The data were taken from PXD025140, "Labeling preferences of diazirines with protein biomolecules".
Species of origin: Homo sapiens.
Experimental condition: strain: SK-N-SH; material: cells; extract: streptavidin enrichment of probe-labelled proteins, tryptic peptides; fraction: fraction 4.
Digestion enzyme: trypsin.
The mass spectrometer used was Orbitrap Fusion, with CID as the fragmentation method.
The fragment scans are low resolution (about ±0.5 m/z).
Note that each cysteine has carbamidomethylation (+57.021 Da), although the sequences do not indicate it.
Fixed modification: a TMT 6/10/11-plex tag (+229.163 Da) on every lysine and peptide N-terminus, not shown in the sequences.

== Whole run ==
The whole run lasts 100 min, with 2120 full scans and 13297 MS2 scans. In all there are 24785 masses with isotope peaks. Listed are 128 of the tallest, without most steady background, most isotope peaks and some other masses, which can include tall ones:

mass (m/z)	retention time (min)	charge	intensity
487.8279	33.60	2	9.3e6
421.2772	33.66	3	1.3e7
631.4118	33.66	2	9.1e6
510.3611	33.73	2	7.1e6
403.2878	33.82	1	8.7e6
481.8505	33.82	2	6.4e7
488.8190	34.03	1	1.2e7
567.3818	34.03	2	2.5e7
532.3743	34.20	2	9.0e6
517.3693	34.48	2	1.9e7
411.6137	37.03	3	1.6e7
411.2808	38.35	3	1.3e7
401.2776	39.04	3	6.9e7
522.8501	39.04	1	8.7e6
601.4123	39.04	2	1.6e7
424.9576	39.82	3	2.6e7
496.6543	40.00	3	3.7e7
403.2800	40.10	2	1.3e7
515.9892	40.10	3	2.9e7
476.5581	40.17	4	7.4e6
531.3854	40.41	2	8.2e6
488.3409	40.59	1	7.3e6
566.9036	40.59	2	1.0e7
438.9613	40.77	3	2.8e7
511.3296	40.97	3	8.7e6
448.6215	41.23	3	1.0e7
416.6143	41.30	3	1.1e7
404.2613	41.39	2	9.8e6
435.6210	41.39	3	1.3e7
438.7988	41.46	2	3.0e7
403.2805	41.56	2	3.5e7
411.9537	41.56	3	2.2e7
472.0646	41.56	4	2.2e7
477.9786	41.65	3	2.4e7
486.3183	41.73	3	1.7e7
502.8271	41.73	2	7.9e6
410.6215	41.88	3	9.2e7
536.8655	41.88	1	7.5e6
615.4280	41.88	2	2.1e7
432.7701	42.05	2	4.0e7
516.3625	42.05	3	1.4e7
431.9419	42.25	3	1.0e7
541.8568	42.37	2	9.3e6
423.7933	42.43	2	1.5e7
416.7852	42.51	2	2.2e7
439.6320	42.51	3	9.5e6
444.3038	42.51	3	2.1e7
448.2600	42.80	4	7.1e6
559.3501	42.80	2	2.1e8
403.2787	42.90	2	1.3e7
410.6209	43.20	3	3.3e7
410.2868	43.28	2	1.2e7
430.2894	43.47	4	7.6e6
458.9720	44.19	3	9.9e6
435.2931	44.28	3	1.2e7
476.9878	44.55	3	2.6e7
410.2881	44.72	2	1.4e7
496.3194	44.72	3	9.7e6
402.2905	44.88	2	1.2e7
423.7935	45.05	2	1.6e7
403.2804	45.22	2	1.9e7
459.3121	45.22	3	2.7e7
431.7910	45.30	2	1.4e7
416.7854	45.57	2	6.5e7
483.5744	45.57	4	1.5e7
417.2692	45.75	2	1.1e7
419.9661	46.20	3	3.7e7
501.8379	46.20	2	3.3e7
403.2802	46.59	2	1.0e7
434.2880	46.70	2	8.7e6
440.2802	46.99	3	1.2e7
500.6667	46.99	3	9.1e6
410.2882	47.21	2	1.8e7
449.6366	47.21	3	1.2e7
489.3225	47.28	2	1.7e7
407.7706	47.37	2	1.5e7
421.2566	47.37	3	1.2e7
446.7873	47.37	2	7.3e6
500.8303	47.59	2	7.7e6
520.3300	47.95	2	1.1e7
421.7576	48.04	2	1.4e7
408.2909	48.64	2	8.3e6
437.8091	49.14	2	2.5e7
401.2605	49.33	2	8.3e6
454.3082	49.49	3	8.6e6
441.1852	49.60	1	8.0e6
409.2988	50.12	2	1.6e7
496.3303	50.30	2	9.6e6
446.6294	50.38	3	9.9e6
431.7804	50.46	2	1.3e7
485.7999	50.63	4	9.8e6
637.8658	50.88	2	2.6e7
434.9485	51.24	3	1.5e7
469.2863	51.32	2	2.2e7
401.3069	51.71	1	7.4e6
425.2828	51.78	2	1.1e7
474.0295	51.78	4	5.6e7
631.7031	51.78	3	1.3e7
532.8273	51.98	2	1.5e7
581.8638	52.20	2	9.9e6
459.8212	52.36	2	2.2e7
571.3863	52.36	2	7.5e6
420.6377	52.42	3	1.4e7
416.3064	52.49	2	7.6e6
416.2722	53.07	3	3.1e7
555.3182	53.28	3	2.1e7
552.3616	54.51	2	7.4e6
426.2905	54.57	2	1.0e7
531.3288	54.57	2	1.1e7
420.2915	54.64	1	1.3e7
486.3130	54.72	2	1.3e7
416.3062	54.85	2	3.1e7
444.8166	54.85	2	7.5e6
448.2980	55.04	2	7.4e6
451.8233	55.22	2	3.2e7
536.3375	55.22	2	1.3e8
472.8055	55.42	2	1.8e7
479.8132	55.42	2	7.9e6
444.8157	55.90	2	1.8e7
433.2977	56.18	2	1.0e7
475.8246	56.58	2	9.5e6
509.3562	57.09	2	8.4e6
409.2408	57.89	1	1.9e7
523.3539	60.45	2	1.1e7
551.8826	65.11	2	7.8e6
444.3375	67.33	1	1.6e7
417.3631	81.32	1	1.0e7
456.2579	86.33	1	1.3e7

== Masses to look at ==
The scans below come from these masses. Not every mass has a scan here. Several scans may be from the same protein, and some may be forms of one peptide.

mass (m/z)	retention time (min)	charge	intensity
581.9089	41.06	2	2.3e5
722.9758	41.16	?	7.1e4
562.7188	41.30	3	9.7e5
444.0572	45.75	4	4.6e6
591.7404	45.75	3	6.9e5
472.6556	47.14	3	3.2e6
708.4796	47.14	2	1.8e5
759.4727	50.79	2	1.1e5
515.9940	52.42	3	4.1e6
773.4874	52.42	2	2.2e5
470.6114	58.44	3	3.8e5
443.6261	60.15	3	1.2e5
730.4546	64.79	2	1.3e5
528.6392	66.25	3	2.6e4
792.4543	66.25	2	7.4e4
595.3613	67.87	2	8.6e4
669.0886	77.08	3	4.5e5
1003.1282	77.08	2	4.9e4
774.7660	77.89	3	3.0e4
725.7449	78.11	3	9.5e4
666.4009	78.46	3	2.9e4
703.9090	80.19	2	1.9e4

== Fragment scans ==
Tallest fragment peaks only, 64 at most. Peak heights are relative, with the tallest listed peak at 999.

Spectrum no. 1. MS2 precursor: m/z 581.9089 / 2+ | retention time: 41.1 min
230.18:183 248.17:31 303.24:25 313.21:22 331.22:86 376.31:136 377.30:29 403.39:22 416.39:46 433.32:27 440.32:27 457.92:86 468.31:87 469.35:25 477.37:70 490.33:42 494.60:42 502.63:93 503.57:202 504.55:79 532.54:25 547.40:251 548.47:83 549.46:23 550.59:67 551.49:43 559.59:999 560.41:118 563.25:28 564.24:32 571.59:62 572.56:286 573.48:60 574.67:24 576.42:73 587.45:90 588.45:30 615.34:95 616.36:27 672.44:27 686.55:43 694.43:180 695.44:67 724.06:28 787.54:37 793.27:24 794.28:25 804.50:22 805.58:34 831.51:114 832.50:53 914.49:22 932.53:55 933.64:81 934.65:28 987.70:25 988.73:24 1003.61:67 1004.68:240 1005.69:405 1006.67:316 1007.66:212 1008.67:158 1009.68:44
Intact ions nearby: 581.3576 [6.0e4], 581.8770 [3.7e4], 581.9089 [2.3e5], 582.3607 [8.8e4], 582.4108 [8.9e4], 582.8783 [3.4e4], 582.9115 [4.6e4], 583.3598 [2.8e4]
Peak annotations: no assignments
Hits: unassigned

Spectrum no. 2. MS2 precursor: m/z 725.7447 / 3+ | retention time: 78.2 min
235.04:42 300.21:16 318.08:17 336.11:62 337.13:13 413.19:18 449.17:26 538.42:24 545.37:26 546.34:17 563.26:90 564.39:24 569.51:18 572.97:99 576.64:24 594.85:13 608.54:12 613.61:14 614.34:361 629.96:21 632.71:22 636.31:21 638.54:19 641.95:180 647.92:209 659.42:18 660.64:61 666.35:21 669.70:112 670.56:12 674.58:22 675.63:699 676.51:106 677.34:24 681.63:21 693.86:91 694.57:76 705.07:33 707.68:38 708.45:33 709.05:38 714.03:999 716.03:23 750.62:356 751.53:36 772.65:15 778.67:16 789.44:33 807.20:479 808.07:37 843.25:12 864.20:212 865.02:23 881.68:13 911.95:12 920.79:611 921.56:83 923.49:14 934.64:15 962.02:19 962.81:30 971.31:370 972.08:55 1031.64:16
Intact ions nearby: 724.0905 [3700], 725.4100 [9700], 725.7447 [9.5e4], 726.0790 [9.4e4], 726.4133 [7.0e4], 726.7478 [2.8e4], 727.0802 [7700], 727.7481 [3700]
Peak annotations:
235.04: y2 +TD
336.11: y3 +T
449.17: y4 +L
563.26: y5 +N
789.44: y7 +IL
572.97: b6^2
629.96: b7^2 +N
693.86: b8^2 +Q
750.62: b9^2 +I
807.20: b10^2 +L
864.20: b11^2 +N
920.79: b12^2 +L
971.31: b13^2 +T
545.37: y5-H2O
564.39: y5 M+1
Hits:
1) TIDDLKNQILNLTTD - secure

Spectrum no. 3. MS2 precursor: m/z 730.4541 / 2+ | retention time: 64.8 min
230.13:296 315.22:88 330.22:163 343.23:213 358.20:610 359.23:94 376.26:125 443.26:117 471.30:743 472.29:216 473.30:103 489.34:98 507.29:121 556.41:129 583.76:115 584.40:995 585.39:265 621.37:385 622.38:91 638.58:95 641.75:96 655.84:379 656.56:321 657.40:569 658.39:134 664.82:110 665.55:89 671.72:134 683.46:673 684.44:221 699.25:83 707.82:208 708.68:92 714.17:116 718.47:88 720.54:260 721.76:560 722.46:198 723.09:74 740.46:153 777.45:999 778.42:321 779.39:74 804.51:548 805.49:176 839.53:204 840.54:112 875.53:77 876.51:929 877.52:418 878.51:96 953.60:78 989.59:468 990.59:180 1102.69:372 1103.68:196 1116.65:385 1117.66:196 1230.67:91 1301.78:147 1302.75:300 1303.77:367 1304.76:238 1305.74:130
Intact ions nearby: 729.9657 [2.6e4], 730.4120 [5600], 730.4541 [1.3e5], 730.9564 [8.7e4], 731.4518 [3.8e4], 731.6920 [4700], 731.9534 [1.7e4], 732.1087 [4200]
Peak annotations:
507.29: y2 +KM
621.37: y3 +N
720.54: y4 +V
777.45: y5 +G
876.51: y6 +V
989.59: y7 +I
1102.69: y8 +L
358.20: b1 +Q
471.30: b2 +L
584.40: b3 +I
683.46: b4 +V
740.46: b5 +G
839.53: b6 +V
953.60: b7 +N
489.34: y2-H2O
665.55: b4-H2O
722.46: b5-H2O
330.22: a1
443.26: a2
556.41: a3
721.76: precursor-H2O^2
359.23: b1 M+1
472.29: b2 M+1
585.39: b3 M+1
622.38: y3 M+1
684.44: b4 M+1
778.42: y5 M+1
840.54: b6 M+1
877.52: y6 M+1
990.59: y7 M+1
1103.68: y8 M+1
Hits:
1) QLIVGVNKM - secure

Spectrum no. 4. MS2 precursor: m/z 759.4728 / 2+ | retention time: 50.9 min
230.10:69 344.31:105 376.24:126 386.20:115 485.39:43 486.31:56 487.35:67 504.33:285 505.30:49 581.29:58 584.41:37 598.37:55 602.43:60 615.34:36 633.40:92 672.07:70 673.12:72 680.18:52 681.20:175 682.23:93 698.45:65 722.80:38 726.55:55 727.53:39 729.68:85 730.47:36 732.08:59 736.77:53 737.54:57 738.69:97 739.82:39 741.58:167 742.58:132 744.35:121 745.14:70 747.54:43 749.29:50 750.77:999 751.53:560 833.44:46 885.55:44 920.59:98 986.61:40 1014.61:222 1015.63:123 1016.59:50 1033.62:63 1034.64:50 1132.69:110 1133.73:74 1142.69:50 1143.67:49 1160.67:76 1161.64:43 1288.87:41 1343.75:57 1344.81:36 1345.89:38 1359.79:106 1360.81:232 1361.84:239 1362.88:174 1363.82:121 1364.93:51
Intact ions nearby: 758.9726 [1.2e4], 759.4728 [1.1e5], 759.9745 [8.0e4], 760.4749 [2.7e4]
Peak annotations:
376.24: y1 +K
504.33: y2 +Q
633.40: y3 +E
833.44: y5 +SI
920.59: y6 +S
1033.62: y7 +I
1132.69: y8 +V
386.20: b1 +R
485.39: b2 +V
598.37: b3 +I
885.55: b6 +SSI
1014.61: b7 +E
1142.69: b8 +Q
486.31: y2-H2O
487.35: y2-NH3
615.34: y3-H2O
581.29: b3-NH3
986.61: a7
750.77: precursor-H2O^2
505.30: y2 M+1
1034.64: y7 M+1
1133.73: y8 M+1
Hits:
1) RVISSIEQK - favoured
2) RVLSSIEQK - outside chance
Leucine and isoleucine cannot be told apart here.

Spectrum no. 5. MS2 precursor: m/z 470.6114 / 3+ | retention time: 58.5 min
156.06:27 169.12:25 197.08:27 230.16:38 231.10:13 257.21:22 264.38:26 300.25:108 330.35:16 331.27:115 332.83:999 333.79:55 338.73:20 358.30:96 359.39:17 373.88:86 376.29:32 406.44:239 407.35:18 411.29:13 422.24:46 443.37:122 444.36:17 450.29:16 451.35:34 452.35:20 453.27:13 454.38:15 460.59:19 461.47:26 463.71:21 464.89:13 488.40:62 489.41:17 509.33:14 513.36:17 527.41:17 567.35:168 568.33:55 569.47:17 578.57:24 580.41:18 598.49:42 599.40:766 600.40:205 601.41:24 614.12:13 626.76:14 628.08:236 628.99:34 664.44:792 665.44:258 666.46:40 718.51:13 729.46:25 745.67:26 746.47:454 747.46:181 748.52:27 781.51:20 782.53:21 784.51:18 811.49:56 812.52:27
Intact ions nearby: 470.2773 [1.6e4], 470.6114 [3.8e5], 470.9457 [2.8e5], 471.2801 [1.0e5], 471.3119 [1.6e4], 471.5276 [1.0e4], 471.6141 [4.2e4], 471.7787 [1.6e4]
Peak annotations:
156.06: y1 +H
567.35: y5
664.44: y6 +P
332.83: y6^2
811.49: y7 +F
406.44: y7^2
358.30: b2 +AG
599.40: b4 +LQ
300.25: b4^2
746.47: b5 +F
373.88: b5^2
422.24: b6^2 +P
578.57: b9^2 +VGR
628.08: b10^2 +V
451.35: y4-NH3
729.46: b5-NH3
443.37: a3
359.39: b2 M+1
568.33: y5 M+1
600.40: b4 M+1
665.44: y6 M+1
747.46: b5 M+1
812.52: y7 M+1
Hits:
1) AGLQFPVGRVH - secure

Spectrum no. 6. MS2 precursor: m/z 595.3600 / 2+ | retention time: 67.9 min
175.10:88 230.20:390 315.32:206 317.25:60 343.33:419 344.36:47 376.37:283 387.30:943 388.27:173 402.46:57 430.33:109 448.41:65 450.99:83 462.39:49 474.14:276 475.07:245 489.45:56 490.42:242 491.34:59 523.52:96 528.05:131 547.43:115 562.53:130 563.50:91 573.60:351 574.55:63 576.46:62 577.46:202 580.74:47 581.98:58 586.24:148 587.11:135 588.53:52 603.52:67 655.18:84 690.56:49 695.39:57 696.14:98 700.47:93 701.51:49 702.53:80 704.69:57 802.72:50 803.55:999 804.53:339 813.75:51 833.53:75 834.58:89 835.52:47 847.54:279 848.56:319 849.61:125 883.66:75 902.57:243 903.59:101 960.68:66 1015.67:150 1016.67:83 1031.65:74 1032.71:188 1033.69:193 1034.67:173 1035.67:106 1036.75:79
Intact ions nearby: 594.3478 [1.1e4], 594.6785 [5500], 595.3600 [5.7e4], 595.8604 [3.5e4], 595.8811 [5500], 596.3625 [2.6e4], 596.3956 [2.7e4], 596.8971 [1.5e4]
Peak annotations:
175.10: y1 +R
387.30: y3 +VI
700.47: y6 +TPD
847.54: y7 +F
343.33: b1 +L
490.42: b2 +F
803.55: b5 +TPD
902.57: b6 +V
1015.67: b7 +I
315.32: a1
462.39: a2
586.24: precursor-H2O^2
388.27: y3 M+1
491.34: b2 M+1
701.51: y6 M+1
804.53: b5 M+1
903.59: b6 M+1
1016.67: b7 M+1
Hits:
1) LFTPDVIR - uncertain

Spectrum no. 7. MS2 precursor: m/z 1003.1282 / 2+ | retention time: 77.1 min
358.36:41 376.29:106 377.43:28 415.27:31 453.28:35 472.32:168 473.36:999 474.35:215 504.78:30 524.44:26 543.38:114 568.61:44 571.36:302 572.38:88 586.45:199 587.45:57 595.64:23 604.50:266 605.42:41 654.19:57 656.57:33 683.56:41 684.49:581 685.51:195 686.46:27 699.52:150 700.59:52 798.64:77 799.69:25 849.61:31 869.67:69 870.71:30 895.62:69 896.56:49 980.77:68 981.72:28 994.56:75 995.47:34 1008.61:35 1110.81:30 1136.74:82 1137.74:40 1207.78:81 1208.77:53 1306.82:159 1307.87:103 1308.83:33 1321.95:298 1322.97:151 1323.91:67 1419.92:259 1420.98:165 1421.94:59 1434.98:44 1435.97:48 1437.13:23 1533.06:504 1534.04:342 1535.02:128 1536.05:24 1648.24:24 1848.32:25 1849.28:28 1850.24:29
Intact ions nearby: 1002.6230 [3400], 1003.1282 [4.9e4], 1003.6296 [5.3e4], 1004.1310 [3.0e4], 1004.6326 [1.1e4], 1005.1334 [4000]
Peak annotations:
376.29: y1 +K
473.36: y2 +P
586.45: y3 +L
699.52: y4 +L
798.64: y5 +V
869.67: y6 +A
1110.81: y8 +IQ
1321.95: y10 +PN
1434.98: y11 +L
1534.04: y12 +V
415.27: b2 +QG
472.32: b3 +G
571.36: b4 +V
684.49: b5 +L
895.62: b7 +PN
1008.61: b8 +I
1136.74: b9 +Q
1207.78: b10 +A
1306.82: b11 +V
1419.92: b12 +L
1533.06: b13 +L
543.38: a4
656.57: a5
377.43: y1 M+1
474.35: y2 M+1
572.38: b4 M+1
587.45: y3 M+1
685.51: b5 M+1
700.59: y4 M+1
799.69: y5 M+1
870.71: y6 M+1
896.56: b7 M+1
1137.74: b9 M+1
1208.77: b10 M+1
1307.87: b11 M+1
1322.97: y10 M+1
1420.98: b12 M+1
1435.97: y11 M+1
1535.02: y12 M+1
Hits:
1) QGGVLPNIQAVLLPK - secure

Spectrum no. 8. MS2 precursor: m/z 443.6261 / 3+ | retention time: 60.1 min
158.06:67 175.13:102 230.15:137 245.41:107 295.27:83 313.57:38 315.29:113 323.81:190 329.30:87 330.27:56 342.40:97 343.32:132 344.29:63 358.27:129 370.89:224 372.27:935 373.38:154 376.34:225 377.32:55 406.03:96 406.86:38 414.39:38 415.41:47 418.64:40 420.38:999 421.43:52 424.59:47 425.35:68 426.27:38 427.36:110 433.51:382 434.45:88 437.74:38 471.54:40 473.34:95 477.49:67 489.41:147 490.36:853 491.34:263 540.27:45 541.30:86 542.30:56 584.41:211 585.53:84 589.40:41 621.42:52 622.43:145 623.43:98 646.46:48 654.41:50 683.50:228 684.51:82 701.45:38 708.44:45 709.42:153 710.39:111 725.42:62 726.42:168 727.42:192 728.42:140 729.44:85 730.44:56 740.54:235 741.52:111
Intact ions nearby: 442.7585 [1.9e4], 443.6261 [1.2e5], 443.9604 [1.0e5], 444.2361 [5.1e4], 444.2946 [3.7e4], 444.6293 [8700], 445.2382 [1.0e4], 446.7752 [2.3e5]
Compared with scan 3, the neutral mass is about 131.04 Da lighter. Shared peaks include that scan's b1, b3, b4 and b5. Moved by the same mass: scan 3's y2 to 376.34 (y1 here), y3 to 490.36 (y2 here), y4 to 589.40 (y3 here), y5 to 646.46 (y4 here).
Peak annotations:
376.34: y1 +K
490.36: y2 +N
589.40: y3 +V
295.27: y3^2
646.46: y4 +G
323.81: y4^2
358.27: b1 +Q
584.41: b3 +LI
683.50: b4 +V
342.40: b4^2
740.54: b5 +G
370.89: b5^2
420.38: b6^2 +V
473.34: y2-NH3
377.32: y1 M+1
491.34: y2 M+1
585.53: b3 M+1
684.51: b4 M+1
741.52: b5 M+1
Hits:
1) QLIVGVNK - secure

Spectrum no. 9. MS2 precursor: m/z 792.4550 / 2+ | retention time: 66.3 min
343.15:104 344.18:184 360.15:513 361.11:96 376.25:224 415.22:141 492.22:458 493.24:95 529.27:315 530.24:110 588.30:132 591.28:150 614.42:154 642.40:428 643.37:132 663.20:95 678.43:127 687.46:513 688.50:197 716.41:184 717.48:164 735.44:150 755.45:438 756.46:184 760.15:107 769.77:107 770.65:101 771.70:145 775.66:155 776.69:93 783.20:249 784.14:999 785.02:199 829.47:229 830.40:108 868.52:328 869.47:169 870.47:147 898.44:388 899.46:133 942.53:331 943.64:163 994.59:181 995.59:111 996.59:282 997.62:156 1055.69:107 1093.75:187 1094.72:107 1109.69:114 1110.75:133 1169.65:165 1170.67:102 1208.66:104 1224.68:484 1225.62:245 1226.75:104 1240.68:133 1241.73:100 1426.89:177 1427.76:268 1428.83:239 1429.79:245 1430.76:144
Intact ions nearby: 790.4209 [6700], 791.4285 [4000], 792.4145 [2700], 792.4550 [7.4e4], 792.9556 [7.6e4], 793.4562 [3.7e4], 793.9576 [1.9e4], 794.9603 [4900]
Peak annotations:
360.15: y3 +NAR
588.30: y5 +ID
716.41: y6 +Q
829.47: y7 +L
942.53: y8 +L
1055.69: y9 +I
1169.65: y10 +N
1240.68: y11 +A
344.18: b1 +N
415.22: b2 +A
529.27: b3 +N
642.40: b4 +I
755.45: b5 +L
868.52: b6 +L
996.59: b7 +Q
1109.69: b8 +I
1224.68: b9 +D
343.15: y3-NH3
614.42: a4
361.11: y3 M+1
530.24: b3 M+1
643.37: b4 M+1
756.46: b5 M+1
830.40: y7 M+1
869.47: b6 M+1
943.64: y8 M+1
997.62: b7 M+1
1170.67: y10 M+1
1225.62: b9 M+1
1241.73: y11 M+1
Hits:
1) NANILLQIDNAR - secure

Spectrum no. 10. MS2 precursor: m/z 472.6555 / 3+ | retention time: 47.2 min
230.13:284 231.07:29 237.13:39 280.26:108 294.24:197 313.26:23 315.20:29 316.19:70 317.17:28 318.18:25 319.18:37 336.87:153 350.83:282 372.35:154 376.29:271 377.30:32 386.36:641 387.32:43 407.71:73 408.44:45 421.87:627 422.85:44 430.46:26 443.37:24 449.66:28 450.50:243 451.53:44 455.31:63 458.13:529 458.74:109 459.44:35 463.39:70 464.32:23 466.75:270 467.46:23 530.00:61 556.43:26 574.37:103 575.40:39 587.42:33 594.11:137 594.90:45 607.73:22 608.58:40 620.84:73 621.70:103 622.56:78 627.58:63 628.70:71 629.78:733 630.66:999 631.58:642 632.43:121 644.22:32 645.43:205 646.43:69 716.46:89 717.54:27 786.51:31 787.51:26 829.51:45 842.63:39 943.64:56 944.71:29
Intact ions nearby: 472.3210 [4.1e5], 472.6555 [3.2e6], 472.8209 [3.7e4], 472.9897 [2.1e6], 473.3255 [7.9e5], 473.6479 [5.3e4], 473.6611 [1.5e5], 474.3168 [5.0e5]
Peak annotations:
376.29: y1 +K
574.37: y3 +TP
645.43: y4 +A
716.46: y5 +A
829.51: y6 +L
587.42: b1 +K
294.24: b1^2
350.83: b2^2 +L
386.36: b3^2 +A
842.63: b4 +A
421.87: b4^2
943.64: b5 +T
466.75: precursor-H2O^3
377.30: y1 M+1
575.40: y3 M+1
646.43: y4 M+1
717.54: y5 M+1
944.71: b5 M+1
Hits:
1) KLAATPK - secure

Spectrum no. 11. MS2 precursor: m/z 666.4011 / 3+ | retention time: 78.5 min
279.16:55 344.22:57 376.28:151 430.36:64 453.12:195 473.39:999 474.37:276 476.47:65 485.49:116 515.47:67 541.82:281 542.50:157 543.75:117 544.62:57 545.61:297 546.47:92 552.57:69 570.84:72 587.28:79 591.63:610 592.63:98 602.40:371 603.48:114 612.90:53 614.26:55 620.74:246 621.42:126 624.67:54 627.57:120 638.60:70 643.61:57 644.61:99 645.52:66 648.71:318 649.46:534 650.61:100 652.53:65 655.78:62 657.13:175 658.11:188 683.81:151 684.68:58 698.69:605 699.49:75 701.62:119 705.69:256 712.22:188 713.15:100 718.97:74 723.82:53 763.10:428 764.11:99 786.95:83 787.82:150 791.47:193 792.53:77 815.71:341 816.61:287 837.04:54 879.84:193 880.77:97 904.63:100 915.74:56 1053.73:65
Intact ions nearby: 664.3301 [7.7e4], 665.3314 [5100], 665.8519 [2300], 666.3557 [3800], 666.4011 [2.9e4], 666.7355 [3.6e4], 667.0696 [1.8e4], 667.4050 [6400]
Peak annotations:
376.28: y1 +K
473.39: y2 +P
602.40: y3 +E
701.62: y4 +V
915.74: y6 +VD
430.36: b2 +SL
485.49: b7^2
541.82: b8^2 +L
591.63: b9^2 +V
648.71: b10^2 +D
698.69: b11^2 +V
763.10: b12^2 +E
476.47: b7-H2O^2
474.37: y2 M+1
603.48: y3 M+1
Hits:
1) SLPLDTLLVDVEPK - secure

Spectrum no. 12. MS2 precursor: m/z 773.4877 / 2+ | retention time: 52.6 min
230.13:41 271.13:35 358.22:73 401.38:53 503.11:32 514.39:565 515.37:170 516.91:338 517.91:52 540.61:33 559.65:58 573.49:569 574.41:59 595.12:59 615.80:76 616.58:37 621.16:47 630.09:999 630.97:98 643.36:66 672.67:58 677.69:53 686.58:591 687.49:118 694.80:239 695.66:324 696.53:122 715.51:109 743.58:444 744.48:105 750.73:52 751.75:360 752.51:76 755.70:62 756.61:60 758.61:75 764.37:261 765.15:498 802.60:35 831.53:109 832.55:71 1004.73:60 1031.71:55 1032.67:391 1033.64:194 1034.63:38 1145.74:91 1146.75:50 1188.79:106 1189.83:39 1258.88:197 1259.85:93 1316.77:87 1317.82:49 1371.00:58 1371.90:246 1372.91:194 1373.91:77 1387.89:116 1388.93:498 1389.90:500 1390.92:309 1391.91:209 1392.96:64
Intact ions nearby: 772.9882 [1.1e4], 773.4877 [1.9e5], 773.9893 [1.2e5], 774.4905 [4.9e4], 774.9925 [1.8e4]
Peak annotations:
401.38: y3 +LIR
514.39: y4 +L
643.36: y5 +E
744.48: y6 +T
831.53: y7 +S
1188.79: y8 +K
595.12: y8^2
358.22: b1 +Q
715.51: b2 +K
802.60: b3 +S
1032.67: b5 +TE
516.91: b5^2
1145.74: b6 +L
573.49: b6^2
1258.88: b7 +L
630.09: b7^2
1371.90: b8 +I
686.58: b8^2
271.13: y2-NH3
1004.73: a5
764.37: precursor-H2O^2
515.37: y4 M+1
832.55: y7 M+1
1033.64: b5 M+1
1146.75: b6 M+1
1189.83: y8 M+1
1259.85: b7 M+1
1372.91: b8 M+1
Hits:
1) QKSTELLIR - secure

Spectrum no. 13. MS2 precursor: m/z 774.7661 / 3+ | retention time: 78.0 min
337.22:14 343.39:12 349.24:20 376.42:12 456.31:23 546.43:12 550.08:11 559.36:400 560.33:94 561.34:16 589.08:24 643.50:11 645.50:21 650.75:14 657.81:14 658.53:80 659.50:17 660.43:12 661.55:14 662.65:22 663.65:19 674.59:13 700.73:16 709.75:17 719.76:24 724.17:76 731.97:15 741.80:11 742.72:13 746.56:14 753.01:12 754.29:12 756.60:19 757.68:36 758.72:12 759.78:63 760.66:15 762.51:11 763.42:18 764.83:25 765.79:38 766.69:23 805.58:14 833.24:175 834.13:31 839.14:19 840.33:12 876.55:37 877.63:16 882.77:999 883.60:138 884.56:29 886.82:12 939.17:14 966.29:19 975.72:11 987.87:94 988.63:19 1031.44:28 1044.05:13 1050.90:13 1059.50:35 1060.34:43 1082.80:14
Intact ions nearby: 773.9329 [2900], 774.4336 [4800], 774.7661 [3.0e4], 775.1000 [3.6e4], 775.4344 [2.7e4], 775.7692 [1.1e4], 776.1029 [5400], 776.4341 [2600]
Peak annotations:
349.24: y3 +SGW
559.36: y5 +PI
658.53: y6 +V
876.55: y8 +AF
757.68: b3 +KIG
724.17: b9^2
759.78: b10^2 +A
833.24: b11^2 +F
882.77: b12^2 +V
987.87: b14^2 +PI
1031.44: b15^2 +S
560.33: y5 M+1
659.50: y6 M+1
758.72: b3 M+1
877.63: y8 M+1
Hits:
1) KIGYNPDTVAFVPISGW - secure

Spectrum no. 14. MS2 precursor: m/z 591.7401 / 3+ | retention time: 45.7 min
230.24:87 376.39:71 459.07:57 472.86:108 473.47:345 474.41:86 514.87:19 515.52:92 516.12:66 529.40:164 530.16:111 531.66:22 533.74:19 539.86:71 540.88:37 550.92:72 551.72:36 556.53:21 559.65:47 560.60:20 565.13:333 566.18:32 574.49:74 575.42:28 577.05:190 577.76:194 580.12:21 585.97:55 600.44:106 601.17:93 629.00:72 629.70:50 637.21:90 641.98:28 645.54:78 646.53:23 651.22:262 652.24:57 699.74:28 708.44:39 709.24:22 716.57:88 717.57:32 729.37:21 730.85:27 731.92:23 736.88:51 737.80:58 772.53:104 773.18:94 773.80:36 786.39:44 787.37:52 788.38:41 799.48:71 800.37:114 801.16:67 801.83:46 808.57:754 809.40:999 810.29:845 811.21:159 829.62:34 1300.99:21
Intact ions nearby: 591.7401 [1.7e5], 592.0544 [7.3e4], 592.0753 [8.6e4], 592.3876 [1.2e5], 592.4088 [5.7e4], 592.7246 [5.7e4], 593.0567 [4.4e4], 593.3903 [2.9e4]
Against scan 10, this peptide measures about 357.25 Da heavier. The peaks in common include that scan's y1, y3, y4, y5 and y6. Moved by the same mass, divided by the ion's charge: scan 10's b1^2 to 472.86 (b2^2 here), b2^2 to 529.40 (b3^2 here), b3^2 to 565.13 (b4^2 here), b4^2 to 600.44 (b5^2 here), b5 to 1300.99 (b6 here).
Peak annotations:
376.39: y1 +K
473.47: y2 +P
574.49: y3 +T
645.54: y4 +A
716.57: y5 +A
829.62: y6 +L
472.86: b2^2 +KK
529.40: b3^2 +L
565.13: b4^2 +A
600.44: b5^2 +A
1300.99: b6 +T
651.22: b6^2
699.74: b7^2 +P
474.41: y2 M+1
575.42: y3 M+1
646.53: y4 M+1
717.57: y5 M+1
Hits:
1) KKLAATPK - secure

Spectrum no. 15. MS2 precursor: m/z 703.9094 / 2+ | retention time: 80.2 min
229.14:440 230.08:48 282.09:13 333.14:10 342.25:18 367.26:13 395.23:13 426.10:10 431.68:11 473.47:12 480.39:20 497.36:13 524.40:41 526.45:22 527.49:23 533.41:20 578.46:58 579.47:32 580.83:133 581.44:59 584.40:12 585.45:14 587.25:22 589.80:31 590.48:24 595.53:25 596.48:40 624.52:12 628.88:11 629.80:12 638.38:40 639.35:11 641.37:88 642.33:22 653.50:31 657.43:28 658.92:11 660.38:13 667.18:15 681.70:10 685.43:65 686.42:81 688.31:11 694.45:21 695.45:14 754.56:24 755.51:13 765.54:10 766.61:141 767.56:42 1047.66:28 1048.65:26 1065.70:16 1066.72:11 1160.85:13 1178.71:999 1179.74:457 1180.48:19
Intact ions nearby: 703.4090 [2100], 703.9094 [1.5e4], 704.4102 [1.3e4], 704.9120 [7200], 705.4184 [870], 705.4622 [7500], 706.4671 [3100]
Peak annotations:
229.14: y2 +PL
641.37: y6
754.56: y7 +L
653.50: b3 +YFI
766.61: b4 +L
1178.71: b8
526.45: y5-H2O
1047.66: b7-H2O
642.33: y6 M+1
755.51: y7 M+1
767.56: b4 M+1
1179.74: b8 M+1
Hits:
1) YFILPDSLPL - uncertain

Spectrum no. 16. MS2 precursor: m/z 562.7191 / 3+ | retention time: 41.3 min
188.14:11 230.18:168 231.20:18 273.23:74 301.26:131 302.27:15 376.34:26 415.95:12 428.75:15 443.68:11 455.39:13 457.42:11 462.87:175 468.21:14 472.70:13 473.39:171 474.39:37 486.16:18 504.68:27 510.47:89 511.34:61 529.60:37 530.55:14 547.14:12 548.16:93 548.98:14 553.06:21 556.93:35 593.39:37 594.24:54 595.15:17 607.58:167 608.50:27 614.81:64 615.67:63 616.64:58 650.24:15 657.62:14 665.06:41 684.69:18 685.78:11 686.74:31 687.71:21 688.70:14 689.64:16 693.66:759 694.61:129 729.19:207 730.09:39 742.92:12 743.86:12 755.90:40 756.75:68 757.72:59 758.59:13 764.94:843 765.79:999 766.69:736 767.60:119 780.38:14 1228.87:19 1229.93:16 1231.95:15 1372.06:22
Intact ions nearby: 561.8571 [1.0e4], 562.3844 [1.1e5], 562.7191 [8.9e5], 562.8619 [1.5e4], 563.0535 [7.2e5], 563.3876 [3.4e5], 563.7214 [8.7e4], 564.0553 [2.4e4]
Peak annotations:
376.34: y1 +K
473.39: y2 +P
594.24: y4^2 +KK
693.66: y6^2 +PT
462.87: y6^3
301.26: b1 +A
607.58: b5^2
273.23: a1
556.93: precursor-H2O^3
474.39: y2 M+1
Hits:
1) APTKKPK - secure

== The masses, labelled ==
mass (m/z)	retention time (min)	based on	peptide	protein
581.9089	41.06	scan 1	unlabelled	-
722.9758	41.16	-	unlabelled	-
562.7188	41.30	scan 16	APTKKPK	H1-0
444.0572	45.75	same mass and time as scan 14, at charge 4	KKLAATPK	H1-0
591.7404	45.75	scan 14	KKLAATPK	H1-0
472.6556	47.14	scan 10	KLAATPK	H1-0
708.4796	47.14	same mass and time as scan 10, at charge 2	KLAATPK	H1-0
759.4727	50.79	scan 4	RVISSIEQK (I or L uncertain)	YWHAG (or a close relative)
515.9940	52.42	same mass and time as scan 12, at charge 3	QKSTELLIR	H3C1 (or a close relative)
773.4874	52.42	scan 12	QKSTELLIR	H3C1 (or a close relative)
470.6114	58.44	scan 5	AGLQFPVGRVH	H2AC4 (or a close relative)
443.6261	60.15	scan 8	QLIVGVNK	EEF1A1 (or a close relative)
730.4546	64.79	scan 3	QLIVGVNKM	EEF1A1 (or a close relative)
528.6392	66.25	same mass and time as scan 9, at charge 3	NANILLQIDNAR	KRT10 (or a close relative), a contaminant
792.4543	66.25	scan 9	NANILLQIDNAR	KRT10 (or a close relative), a contaminant
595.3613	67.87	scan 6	LFTPDVIR (uncertain)	-
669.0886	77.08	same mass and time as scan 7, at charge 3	QGGVLPNIQAVLLPK	H2AC4 (or a close relative)
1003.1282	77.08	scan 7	QGGVLPNIQAVLLPK	H2AC4 (or a close relative)
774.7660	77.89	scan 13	KIGYNPDTVAFVPISGW	EEF1A1 (or a close relative)
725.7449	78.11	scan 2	TIDDLKNQILNLTTD	KRT10 (or a close relative), a contaminant
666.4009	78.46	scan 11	SLPLDTLLVDVEPK	SNRPD1
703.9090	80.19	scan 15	YFILPDSLPL (uncertain)	SNRPD1, if the peptide is right

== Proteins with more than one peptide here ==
- Scans 2 and 9: 2 peptides of Keratin, type I cytoskeletal 10 (KRT10, P13645), a common contaminant. These scans cover residues 202-228 of its 584 residues. 1 of the peptides could also come from a close relative.
- Scans 3, 8 and 13: 3 peptides of Elongation factor 1-alpha 1 (EEF1A1, P68104). These scans cover residues 147-155 and 180-196 of its 462 residues. Each could also come from a close relative.
- Scans 5 and 7: 2 peptides of Histone H2A type 1-B/E (H2AC4, P04908). These scans cover residues 22-32 and 105-119 of its 130 residues. Each could also come from a close relative.
- Scans 10, 14 and 16: 3 peptides of Histone H1.0 (H1-0, P07305). These scans cover residues 133-139 and 148-155 of its 194 residues.